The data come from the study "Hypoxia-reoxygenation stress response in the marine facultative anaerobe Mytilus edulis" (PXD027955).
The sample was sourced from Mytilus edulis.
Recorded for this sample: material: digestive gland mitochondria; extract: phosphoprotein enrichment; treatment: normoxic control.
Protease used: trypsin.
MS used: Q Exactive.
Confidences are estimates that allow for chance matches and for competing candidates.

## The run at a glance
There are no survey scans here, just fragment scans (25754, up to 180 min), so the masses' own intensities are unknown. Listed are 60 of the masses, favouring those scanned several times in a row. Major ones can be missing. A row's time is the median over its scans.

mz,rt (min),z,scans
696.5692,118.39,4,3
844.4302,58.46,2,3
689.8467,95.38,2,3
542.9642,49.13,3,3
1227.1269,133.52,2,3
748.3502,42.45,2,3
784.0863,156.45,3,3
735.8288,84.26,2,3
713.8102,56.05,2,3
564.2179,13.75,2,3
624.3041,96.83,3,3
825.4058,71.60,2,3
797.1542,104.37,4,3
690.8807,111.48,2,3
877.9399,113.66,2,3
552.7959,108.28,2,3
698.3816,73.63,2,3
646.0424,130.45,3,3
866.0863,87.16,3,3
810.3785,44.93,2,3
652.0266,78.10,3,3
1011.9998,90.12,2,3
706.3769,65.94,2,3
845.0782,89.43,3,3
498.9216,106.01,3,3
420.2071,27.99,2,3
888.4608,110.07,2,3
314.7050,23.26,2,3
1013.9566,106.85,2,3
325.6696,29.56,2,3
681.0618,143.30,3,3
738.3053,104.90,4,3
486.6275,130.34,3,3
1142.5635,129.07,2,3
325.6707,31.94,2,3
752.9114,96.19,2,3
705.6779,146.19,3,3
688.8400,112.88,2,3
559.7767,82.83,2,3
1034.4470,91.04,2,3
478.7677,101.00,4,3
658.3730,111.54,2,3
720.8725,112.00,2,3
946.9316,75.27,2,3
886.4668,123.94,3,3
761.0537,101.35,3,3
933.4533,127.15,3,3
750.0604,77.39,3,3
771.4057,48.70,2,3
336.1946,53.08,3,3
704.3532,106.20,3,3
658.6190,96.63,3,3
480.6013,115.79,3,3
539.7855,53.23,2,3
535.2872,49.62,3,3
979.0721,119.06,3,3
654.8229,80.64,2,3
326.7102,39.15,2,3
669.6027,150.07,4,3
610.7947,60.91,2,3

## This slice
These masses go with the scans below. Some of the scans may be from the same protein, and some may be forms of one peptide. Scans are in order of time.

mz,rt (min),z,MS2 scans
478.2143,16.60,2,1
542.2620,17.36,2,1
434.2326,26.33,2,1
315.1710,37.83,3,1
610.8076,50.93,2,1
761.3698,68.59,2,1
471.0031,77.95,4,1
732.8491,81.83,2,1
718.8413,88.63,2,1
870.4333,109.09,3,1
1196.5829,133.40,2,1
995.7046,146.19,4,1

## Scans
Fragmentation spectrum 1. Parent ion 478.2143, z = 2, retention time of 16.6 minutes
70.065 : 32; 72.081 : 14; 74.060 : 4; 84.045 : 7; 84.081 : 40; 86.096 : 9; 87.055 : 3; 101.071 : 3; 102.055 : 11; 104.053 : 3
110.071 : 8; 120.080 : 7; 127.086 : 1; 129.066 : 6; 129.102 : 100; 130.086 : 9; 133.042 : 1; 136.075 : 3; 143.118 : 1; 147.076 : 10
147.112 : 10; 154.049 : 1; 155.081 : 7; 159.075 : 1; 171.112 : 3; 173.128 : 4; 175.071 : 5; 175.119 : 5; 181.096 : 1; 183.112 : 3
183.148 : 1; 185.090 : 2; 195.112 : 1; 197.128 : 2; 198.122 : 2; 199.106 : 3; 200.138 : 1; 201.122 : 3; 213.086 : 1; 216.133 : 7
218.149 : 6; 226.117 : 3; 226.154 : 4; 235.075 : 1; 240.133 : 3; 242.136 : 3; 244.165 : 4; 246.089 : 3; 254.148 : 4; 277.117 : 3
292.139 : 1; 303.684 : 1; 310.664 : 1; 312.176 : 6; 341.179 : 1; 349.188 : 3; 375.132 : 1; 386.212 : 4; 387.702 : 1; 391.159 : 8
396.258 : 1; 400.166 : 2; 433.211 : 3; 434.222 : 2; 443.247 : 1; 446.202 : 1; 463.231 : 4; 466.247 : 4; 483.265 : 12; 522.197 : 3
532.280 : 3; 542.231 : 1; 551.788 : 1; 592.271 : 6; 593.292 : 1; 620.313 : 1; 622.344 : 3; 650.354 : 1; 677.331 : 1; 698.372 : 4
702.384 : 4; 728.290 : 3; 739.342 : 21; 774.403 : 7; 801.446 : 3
Proposed sequence: unassigned

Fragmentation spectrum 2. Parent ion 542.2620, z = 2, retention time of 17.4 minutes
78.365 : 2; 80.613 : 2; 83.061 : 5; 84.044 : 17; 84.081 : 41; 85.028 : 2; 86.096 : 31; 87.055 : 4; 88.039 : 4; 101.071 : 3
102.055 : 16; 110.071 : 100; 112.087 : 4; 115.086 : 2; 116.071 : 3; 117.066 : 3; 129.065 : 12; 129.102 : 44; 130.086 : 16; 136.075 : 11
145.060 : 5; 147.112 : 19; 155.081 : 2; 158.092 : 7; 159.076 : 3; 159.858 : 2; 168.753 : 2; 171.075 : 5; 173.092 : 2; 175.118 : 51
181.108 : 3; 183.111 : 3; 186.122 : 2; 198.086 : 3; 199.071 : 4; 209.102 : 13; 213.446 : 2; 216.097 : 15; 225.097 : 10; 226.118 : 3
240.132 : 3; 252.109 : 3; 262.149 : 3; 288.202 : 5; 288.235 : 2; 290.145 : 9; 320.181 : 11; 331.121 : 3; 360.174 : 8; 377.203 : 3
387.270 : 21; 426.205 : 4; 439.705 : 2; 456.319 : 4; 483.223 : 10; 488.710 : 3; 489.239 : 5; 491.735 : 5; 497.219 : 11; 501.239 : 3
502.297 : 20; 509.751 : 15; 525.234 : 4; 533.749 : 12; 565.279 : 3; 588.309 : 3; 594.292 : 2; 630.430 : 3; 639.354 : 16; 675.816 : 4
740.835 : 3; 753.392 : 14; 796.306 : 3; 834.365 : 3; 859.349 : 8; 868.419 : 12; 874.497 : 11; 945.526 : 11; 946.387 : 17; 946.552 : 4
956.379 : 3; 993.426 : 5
Proposed sequence: TNDNHDVLR (confident, 99%)
Source protein: MACPF domain-containing protein (MEDL_42366, A0A8S3TEP1)
Peak labels: 86.096 = immonium L/I; 87.055 = immonium N; 88.039 = immonium D; 110.071 = immonium H; 112.087 = immonium R-NH3; 158.092 = y1-NH3; 175.118 = y1; 198.086 = b2-H2O; 199.071 = b2-NH3; 216.097 = b2; 252.109 = int NH; 288.202 = y2; 320.181 = y5 2+; 331.121 = b3; 377.203 = y6 2+; 387.270 = y3; 426.205 = y7-NH3 2+; 483.223 = y8-NH3 2+; 491.735 = y8 2+; 502.297 = y4; 533.749 = p-NH3 2+; 639.354 = y5; 753.392 = y6; 868.419 = y7

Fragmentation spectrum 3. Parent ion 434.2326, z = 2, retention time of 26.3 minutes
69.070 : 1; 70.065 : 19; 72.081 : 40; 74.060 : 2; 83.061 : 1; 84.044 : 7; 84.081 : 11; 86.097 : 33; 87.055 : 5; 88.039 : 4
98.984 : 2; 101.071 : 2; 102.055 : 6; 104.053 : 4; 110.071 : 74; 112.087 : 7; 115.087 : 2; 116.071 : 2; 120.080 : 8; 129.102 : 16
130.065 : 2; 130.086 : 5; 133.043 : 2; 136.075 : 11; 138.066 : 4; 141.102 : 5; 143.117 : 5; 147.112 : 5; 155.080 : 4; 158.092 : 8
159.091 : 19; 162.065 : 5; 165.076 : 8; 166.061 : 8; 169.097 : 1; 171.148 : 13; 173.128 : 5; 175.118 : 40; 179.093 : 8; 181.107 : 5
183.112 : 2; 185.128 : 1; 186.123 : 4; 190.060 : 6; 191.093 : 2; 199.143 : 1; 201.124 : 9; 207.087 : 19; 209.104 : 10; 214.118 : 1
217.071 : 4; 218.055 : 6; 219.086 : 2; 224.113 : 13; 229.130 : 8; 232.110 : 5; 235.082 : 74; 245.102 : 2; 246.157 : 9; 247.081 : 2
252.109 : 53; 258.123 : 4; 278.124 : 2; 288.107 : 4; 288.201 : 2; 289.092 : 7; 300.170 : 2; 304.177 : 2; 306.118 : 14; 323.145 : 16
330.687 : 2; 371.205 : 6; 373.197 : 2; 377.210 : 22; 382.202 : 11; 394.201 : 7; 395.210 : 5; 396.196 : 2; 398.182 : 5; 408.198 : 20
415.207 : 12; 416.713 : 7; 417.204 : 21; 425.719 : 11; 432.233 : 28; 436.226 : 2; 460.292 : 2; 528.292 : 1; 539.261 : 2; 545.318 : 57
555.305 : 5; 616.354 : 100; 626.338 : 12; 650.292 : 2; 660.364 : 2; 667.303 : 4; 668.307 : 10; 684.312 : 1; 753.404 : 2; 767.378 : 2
Proposed sequence: NHAIWAR (confident, 99%)
Source protein: MFI2 (MEDL_31881, A0A8S3SAT8)
Peak labels: 86.097 = immonium L/I; 87.055 = a1; 110.071 = immonium H; 112.087 = immonium R-NH3; 158.092 = y1-NH3; 159.091 = immonium W; 175.118 = y1; 181.107 = int HA-CO; 185.128 = int AI; 209.104 = int HA; 224.113 = a2; 229.130 = y2-NH3; 235.082 = b2-NH3; 246.157 = y2; 252.109 = b2; 258.123 = int WA; 300.170 = y5-NH3 2+; 306.118 = b3-NH3; 323.145 = b3; 371.205 = int AIW; 377.210 = y6 2+; 415.207 = y3-NH3; 425.719 = p-NH3 2+; 432.233 = y3; 436.226 = b4; 528.292 = y4-NH3; 545.318 = y4; 616.354 = y5

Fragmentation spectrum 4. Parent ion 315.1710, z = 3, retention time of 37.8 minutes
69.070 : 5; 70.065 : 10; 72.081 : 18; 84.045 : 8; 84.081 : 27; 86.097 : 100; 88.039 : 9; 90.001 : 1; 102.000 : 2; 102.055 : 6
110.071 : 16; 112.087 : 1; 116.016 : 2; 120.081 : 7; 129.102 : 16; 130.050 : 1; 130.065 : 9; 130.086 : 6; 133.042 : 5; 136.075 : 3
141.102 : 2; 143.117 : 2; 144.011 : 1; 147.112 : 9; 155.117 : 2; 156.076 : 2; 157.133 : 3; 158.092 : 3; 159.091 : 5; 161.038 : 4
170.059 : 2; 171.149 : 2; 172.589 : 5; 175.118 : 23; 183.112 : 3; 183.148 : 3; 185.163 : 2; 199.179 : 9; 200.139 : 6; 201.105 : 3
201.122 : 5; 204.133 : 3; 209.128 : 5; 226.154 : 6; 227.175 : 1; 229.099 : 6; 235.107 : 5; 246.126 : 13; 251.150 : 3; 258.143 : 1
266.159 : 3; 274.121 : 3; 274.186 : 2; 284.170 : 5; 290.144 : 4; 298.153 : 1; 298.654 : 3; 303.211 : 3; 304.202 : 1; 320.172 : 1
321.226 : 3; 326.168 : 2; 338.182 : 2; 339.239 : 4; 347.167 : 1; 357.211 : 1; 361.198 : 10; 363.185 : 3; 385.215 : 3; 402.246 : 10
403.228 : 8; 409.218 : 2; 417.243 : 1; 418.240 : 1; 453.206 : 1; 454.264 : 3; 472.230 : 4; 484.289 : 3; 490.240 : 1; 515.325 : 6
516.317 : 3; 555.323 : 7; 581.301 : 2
Proposed sequence: KPIDEWR (confident, 99%)
Source protein: MFI2 (MEDL_31881, A0A8S3SAT8)
Peak labels: 70.065 = immonium P; 84.045 = immonium E-H2O; 84.081 = immonium K-NH3; 86.097 = immonium L/I; 88.039 = immonium D; 102.055 = immonium E; 112.087 = immonium R-NH3; 158.092 = y1-NH3; 159.091 = immonium W; 172.589 = y2-NH3 2+; 175.118 = y1; 209.128 = b2-NH3; 226.154 = b2; 321.226 = b3-H2O; 326.168 = int PID; 339.239 = b3; 361.198 = y2; 454.264 = b4; 472.230 = y3-H2O; 490.240 = y3

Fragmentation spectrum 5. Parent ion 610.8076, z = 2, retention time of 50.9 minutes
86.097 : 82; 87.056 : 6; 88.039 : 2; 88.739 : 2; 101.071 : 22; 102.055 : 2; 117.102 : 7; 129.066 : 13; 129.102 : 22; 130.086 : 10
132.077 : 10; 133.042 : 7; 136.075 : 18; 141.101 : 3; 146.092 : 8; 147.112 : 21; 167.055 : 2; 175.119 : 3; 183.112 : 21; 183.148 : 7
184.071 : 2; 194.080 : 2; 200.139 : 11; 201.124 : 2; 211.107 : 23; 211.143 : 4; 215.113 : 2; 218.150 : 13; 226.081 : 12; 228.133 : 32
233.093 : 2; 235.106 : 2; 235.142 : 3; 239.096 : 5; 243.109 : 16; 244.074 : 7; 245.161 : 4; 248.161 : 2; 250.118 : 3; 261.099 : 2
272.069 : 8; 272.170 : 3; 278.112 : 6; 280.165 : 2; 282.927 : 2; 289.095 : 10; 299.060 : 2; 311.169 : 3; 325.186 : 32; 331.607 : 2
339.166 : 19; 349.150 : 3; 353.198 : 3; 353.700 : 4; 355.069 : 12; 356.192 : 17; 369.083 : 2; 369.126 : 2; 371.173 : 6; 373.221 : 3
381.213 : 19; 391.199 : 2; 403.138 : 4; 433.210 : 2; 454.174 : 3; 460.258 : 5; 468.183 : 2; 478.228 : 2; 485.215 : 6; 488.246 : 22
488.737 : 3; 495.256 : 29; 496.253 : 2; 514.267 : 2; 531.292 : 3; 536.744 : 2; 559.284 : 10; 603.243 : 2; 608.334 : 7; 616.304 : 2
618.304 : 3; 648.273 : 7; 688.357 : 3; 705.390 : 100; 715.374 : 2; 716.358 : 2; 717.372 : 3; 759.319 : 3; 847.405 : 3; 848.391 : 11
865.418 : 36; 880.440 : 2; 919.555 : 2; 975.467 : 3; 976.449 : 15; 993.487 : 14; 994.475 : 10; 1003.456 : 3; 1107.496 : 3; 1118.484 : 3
Proposed sequence: LNQC(+57.02)PLNYAK (confident, 99%)
Source protein: MFI2 (MEDL_31881, A0A8S3SAT8)
Peak labels: 86.097 = immonium L/I; 87.056 = immonium N; 101.071 = immonium Q; 129.102 = y1-H2O; 130.086 = y1-NH3; 133.042 = immonium C(cam); 136.075 = immonium Y; 147.112 = y1; 183.148 = int PL-CO; 200.139 = a2; 201.124 = y2-NH3; 211.107 = b2-NH3; 211.143 = int PL; 215.113 = int NQ-CO; 218.150 = y2; 228.133 = b2; 235.106 = int YA; 243.109 = int NQ; 250.118 = int NY-CO; 261.099 = int QC(+57.02)-CO; 278.112 = int NY; 289.095 = int QC(+57.02); 325.186 = int PLN; 339.166 = b3-NH3; 349.150 = int NYA; 353.198 = y6 2+; 356.192 = b3; 371.173 = int C(+57.02)PL; 381.213 = y3; 391.199 = int LNY; 403.138 = int NQC(+57.02); 433.210 = y7 2+; 478.228 = y4-NH3; 485.215 = int C(+57.02)PLN; 488.246 = int PLNY; 488.737 = y8-NH3 2+; 495.256 = y4; 559.284 = int PLNYA; 608.334 = y5; 688.357 = y6-NH3; 705.390 = y6; 848.391 = y7-NH3; 865.418 = y7; 975.467 = a8; 976.449 = y8-NH3; 993.487 = y8; 1003.456 = b8

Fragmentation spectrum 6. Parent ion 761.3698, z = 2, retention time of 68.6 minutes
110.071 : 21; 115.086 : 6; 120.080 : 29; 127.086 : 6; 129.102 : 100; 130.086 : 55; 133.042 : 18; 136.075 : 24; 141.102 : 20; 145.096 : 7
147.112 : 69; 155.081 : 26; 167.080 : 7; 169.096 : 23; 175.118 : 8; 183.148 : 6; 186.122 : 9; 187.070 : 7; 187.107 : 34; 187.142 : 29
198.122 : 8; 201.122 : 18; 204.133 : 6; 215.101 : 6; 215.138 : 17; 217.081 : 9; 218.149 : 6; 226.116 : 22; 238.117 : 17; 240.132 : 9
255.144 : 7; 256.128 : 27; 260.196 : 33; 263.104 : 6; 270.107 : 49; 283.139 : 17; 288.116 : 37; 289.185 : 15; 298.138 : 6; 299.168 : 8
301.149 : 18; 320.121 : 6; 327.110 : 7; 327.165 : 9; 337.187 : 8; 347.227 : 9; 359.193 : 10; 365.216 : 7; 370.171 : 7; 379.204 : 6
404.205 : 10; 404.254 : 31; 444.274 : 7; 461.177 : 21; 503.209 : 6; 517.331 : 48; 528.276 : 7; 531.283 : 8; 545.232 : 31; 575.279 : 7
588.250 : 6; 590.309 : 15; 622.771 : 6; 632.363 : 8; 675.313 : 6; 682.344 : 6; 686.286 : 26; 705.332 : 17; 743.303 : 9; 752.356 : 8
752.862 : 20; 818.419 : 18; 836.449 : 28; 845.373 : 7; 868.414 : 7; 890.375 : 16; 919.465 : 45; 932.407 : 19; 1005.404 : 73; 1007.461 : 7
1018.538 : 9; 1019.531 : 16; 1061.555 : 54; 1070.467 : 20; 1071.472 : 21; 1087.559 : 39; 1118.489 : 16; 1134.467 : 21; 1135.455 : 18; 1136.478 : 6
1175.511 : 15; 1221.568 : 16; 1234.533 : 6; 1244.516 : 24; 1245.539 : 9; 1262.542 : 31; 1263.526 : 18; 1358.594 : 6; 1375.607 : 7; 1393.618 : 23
Proposed sequence: KGDC(+57.02)PQGFDIGSIK (confident, 99%)
Source protein: MACPF domain-containing protein (MEDL_42366, A0A8S3TEP1)
Peak labels: 120.080 = immonium F; 129.102 = y1-H2O; 130.086 = y1-NH3; 133.042 = immonium C(cam); 147.112 = y1; 169.096 = b2-NH3; 186.122 = b2; 198.122 = int PQ-CO; 201.122 = int SI; 226.116 = int PQ; 260.196 = y2; 283.139 = b3-H2O; 301.149 = b3; 320.121 = int GFD; 347.227 = y3; 404.254 = y4; 461.177 = b4; 503.209 = b9 2+; 517.331 = y5; 531.283 = y10 2+; 545.232 = int PQGFD; 588.250 = b11 2+; 622.771 = b12-H2O 2+; 632.363 = y6; 686.286 = b6; 743.303 = b7; 752.356 = p-H2O 2+; 752.862 = p-NH3 2+; 836.449 = y8; 890.375 = b8; 1005.404 = b9; 1061.555 = y10; 1118.489 = b10; 1175.511 = b11; 1244.516 = b12-H2O; 1262.542 = b12; 1358.594 = b13-NH3; 1375.607 = b13; 1393.618 = y13

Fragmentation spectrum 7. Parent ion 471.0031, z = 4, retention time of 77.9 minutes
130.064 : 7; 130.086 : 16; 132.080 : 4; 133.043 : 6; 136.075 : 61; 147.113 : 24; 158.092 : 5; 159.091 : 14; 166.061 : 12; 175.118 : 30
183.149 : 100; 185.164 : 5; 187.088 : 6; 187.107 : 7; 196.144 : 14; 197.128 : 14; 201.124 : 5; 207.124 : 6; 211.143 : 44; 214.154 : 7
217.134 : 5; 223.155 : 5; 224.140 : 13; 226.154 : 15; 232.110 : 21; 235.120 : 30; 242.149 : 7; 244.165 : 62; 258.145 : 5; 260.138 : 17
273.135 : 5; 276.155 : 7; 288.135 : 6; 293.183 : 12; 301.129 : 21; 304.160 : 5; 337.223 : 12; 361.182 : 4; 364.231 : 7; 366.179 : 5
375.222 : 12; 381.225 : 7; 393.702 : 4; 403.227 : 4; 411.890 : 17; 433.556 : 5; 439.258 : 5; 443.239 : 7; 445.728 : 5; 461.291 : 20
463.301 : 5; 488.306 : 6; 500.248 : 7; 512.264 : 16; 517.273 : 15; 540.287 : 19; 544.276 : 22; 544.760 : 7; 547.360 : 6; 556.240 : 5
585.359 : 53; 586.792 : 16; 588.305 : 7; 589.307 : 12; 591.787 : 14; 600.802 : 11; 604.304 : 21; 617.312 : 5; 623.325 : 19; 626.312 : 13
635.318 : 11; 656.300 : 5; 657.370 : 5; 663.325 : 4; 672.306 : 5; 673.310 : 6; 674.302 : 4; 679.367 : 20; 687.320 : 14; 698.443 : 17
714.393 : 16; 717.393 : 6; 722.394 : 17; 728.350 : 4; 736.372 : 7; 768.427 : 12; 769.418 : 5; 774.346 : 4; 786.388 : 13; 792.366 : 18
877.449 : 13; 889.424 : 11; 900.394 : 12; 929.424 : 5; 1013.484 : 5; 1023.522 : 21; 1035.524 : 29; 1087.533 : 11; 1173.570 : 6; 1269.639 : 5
Proposed sequence: IPITWPHGTYGLYHPK as its M+1 isotope (confident, 99%)
Source protein: MACPF domain-containing protein (MEDL_42366, A0A8S3TEP1)
Peak labels: 130.086 = y1-NH3; 136.075 = immonium Y; 147.113 = y1; 159.091 = immonium W; 183.149 = a2; 211.143 = b2; 226.154 = y2-H2O; 244.165 = y2; 381.225 = y3; 586.792 = y10 2+; 626.312 = y11-H2O 2+; 635.318 = y11 2+; 657.370 = y5; 714.393 = y6; 728.350 = y12 2+; 877.449 = y7; 1035.524 = y9; 1269.639 = y11

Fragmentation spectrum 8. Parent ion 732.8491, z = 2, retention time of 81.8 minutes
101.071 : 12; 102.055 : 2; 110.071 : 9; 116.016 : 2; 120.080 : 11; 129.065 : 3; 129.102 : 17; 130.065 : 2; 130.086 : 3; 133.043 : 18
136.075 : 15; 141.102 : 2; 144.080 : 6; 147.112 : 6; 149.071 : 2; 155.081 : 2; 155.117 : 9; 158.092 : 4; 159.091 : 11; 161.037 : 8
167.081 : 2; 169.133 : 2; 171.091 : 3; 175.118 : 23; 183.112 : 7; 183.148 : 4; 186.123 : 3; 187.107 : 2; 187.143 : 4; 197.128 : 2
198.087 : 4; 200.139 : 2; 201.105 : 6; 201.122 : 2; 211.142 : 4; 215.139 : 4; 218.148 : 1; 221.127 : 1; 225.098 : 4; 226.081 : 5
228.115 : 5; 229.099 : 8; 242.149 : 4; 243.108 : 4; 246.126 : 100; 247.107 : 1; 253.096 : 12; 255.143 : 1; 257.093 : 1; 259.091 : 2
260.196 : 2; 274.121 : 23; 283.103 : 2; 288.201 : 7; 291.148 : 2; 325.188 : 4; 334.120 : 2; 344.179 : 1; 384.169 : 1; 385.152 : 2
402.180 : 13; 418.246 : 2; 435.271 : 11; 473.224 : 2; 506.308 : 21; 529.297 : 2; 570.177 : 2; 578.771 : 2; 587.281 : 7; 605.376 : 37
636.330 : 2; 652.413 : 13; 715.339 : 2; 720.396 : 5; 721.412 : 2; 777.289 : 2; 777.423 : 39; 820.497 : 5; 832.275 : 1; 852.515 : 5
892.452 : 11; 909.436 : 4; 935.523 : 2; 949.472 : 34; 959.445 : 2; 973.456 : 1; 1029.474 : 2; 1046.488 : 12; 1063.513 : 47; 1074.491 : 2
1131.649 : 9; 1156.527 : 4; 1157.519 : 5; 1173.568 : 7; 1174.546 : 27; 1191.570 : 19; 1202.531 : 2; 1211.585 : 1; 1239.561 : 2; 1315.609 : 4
Proposed sequence: C(+57.02)LQNGDGDVAFLR (confident, 99%)
Source protein: MFI2 (MEDL_31881, A0A8S3SAT8)
Peak labels: 101.071 = immonium Q; 120.080 = immonium F; 133.043 = a1; 158.092 = y1-NH3; 175.118 = y1; 242.149 = int LQ; 243.108 = int QN; 246.126 = a2; 274.121 = b2; 288.201 = y2; 384.169 = b3-H2O; 385.152 = b3-NH3; 402.180 = b3; 418.246 = y3-NH3; 435.271 = y3; 506.308 = y4; 587.281 = y11-H2O 2+; 605.376 = y5; 720.396 = y6; 777.423 = y7; 892.452 = y8; 949.472 = y9; 1046.488 = y10-NH3; 1063.513 = y10; 1173.568 = y11-H2O; 1174.546 = y11-NH3; 1191.570 = y11

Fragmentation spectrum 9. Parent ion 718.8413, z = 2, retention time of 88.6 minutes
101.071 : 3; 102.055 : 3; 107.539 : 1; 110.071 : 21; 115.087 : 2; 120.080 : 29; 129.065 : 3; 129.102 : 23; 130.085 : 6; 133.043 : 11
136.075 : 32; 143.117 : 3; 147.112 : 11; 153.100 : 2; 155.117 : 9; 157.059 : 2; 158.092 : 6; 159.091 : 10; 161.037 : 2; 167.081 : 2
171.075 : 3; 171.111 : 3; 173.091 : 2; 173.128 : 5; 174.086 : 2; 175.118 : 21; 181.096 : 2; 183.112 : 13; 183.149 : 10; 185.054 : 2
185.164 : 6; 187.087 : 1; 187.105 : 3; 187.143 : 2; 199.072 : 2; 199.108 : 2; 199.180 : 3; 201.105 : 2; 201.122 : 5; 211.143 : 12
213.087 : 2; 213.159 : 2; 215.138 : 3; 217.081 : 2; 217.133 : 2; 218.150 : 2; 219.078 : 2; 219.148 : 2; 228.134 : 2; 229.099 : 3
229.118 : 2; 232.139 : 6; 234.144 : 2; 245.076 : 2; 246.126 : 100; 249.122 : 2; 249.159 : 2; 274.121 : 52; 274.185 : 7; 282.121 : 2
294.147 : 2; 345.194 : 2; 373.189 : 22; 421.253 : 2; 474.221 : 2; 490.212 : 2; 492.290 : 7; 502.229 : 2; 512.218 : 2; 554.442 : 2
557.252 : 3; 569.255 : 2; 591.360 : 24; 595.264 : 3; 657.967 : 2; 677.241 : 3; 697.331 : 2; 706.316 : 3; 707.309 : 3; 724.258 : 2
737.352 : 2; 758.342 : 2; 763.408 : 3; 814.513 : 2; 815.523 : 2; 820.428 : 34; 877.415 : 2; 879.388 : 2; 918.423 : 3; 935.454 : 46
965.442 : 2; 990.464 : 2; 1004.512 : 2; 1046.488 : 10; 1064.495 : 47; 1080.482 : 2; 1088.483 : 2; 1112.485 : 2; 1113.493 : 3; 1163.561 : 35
Proposed sequence: C(+57.02)LVEN(+0.98)GGDVAFVR (confident, 99%)
Source protein: MFI2 (MEDL_31881, A0A8S3SAT8)
Peak labels: 102.055 = immonium E; 120.080 = immonium F; 133.043 = a1; 143.117 = int VA-CO; 158.092 = y1-NH3; 171.111 = int VA; 175.118 = y1; 185.164 = int LV-CO; 201.122 = int VE-CO; 213.159 = int LV; 217.081 = int EN(+0.98)-CO; 229.118 = int VE; 245.076 = int EN(+0.98); 246.126 = a2; 274.121 = b2; 274.185 = y2; 345.194 = a3; 373.189 = b3; 421.253 = y3; 492.290 = y4; 502.229 = b4; 591.360 = y5; 763.408 = y7; 820.428 = y8; 918.423 = y9-NH3; 935.454 = y9; 1046.488 = y10-H2O; 1064.495 = y10; 1163.561 = y11

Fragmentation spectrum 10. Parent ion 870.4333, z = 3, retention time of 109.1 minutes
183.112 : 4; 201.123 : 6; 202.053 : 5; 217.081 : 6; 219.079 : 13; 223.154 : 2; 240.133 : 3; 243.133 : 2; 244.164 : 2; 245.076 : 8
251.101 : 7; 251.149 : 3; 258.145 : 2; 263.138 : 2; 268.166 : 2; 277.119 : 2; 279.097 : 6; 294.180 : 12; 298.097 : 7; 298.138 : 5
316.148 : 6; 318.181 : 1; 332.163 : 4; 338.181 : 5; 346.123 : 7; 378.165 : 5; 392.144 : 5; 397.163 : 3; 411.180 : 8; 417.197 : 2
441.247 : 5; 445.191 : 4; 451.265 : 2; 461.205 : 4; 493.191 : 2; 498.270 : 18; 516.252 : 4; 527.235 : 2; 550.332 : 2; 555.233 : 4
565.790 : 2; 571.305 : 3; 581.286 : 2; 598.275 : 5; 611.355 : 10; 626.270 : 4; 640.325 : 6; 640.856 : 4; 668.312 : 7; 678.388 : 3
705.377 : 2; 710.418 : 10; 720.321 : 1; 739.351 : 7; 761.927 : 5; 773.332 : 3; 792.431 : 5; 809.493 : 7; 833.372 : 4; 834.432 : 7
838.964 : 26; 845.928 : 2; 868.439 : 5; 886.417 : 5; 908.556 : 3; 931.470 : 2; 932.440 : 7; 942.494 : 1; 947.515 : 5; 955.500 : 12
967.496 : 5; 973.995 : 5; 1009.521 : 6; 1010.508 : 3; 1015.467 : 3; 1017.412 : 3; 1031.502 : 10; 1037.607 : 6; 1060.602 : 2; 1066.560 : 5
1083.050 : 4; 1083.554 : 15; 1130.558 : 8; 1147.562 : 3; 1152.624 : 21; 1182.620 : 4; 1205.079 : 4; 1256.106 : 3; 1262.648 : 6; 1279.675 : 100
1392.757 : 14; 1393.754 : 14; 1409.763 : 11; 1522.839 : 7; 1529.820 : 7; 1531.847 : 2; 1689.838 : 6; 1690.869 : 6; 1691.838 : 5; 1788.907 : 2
Proposed sequence: VTDEFASAVC(+57.02)HLPVQYNQVIYR (confident, 99%)
Source protein: MACPF domain-containing protein (MEDL_42366, A0A8S3TEP1)
Peak labels: 183.112 = b2-H2O; 201.123 = b2; 240.133 = int SAV-H2O; 258.145 = int SAV; 298.138 = b3-H2O; 316.148 = b3; 338.181 = y2; 346.123 = int TDE; 392.144 = int DEF; 397.163 = int VC(+57.02)H; 411.180 = int C(+57.02)HL; 417.197 = a4; 445.191 = b4; 451.265 = y3; 493.191 = int TDEF; 550.332 = y4; 678.388 = y5; 792.431 = y6; 955.500 = y7; 973.995 = y16 2+; 1009.521 = y17 2+; 1083.050 = y18 2+; 1083.554 = y8; 1147.562 = y19 2+; 1182.620 = y9; 1205.079 = y20 2+; 1262.648 = y10-NH3; 1279.675 = y10; 1392.757 = y11; 1393.754 = y11 isotope; 1529.820 = y12; 1689.838 = y13; 1788.907 = y14
Probably co-isolated: AM(+15.99)IEKDEVVVIGFFK [z=2] - 219.079 = b2; 294.180 = y2; 332.163 = b3; 441.247 = y3; 461.205 = b4; 498.270 = y4; 611.355 = y5; 710.418 = y6; 809.493 = y7; 833.372 = b7; 908.556 = y8; 932.440 = b8; 1031.502 = b9; 1152.624 = y10; 1409.763 = y12; 1522.839 = y13

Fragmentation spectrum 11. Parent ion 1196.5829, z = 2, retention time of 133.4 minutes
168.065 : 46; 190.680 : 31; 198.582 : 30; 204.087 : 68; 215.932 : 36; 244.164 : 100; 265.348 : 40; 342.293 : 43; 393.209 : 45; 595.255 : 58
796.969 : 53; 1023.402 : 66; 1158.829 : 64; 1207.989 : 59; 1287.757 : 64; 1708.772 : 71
Proposed sequence: QMYRETM(+15.99)NM(+15.99)VPERLLHSPK (unlikely, 15%); QM(+15.99)YRETMNM(+15.99)VPERLLHSPK (unlikely, 15%); QM(+15.99)YRETM(+15.99)NMVPERLLHSPK (unlikely, 5%); something unlisted (likely, 65%)
Source protein: Uncharacterized protein (MEDL_3208, A0A8S3Q0Z2), if the peptide is right
Peak labels under the best match: 244.164 = y2

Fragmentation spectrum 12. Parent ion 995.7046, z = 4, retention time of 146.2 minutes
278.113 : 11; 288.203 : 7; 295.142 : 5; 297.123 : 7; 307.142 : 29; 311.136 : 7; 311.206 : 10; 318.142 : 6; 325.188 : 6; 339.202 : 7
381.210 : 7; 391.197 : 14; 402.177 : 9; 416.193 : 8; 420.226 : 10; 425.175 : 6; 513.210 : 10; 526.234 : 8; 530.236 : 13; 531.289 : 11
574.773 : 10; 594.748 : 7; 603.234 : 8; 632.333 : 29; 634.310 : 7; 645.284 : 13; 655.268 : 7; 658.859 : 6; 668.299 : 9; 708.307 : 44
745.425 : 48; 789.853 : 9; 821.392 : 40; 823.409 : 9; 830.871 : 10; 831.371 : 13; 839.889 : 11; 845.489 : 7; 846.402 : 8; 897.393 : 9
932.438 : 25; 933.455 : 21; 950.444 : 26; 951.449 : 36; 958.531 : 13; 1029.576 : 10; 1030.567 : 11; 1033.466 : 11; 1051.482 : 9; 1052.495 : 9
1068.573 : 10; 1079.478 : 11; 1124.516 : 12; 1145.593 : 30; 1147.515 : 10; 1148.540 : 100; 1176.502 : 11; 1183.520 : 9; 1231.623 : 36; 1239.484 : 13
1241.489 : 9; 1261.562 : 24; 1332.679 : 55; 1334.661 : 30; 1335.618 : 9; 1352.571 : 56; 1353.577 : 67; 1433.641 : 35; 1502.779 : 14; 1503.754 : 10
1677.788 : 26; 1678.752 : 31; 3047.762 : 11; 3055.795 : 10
Proposed sequence: AVTDFFHNM(+15.99)C(+57.02)LPGALTSFYNPFGNNPTEIC(+57.02)QLC(+57.02)K (probable, 90%)
Source protein: MFI2 (MEDL_31881, A0A8S3SAT8)
Peak labels: 307.142 = y2; 339.202 = int LPGA; 402.177 = int IC(+57.02)Q; 416.193 = int NPFG; 420.226 = y3; 530.236 = int PFGNN; 574.773 = y9 2+; 708.307 = y5; 821.392 = y6; 830.871 = y14-NH3 2+; 831.371 = y14-NH3 2+ isotope; 932.438 = b8; 950.444 = y7; 1033.466 = y8-H2O; 1051.482 = y8; 1052.495 = y8 isotope; 1079.478 = b9; 1148.540 = y9; 1239.484 = b10; 1352.571 = b11; 1353.577 = b11 isotope; 1433.641 = y12; 1677.788 = y14

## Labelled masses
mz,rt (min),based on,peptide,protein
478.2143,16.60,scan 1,not assigned,-
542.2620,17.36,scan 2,TNDNHDVLR,MACPF domain-containing protein (A0A8S3TEP1)
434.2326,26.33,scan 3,NHAIWAR,MFI2 (A0A8S3SAT8)
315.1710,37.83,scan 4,KPIDEWR,MFI2 (A0A8S3SAT8)
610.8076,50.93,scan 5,LNQC(+57.02)PLNYAK,MFI2 (A0A8S3SAT8)
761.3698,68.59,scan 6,KGDC(+57.02)PQGFDIGSIK,MACPF domain-containing protein (A0A8S3TEP1)
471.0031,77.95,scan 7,IPITWPHGTYGLYHPK as its M+1 isotope,MACPF domain-containing protein (A0A8S3TEP1)
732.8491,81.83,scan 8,C(+57.02)LQNGDGDVAFLR,MFI2 (A0A8S3SAT8)
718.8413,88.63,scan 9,C(+57.02)LVEN(+0.98)GGDVAFVR,MFI2 (A0A8S3SAT8)
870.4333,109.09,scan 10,VTDEFASAVC(+57.02)HLPVQYNQVIYR,MACPF domain-containing protein (A0A8S3TEP1)
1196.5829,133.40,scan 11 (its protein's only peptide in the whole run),QMYRETM(+15.99)NM(+15.99)VPERLLHSPK (only a guess),"Uncharacterized protein (A0A8S3Q0Z2), if the peptide is right (rests on one peptide)"
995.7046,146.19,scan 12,AVTDFFHNM(+15.99)C(+57.02)LPGALTSFYNPFGNNPTEIC(+57.02)QLC(+57.02)K,MFI2 (A0A8S3SAT8)

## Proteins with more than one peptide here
- Scans 2, 6, 7 and 10: 4 peptides of MACPF domain-containing protein (MEDL_42366, A0A8S3TEP1). These scans cover residues 37-45, 70-91, 250-265 and 338-351 of its 476 residues.
- Scans 3, 4, 5, 8, 9 and 12: 6 peptides of MFI2 (MEDL_31881, A0A8S3SAT8). These scans cover residues 86-119, 141-153, 281-290, 485-497, 509-515 and 532-538 of its 627 residues.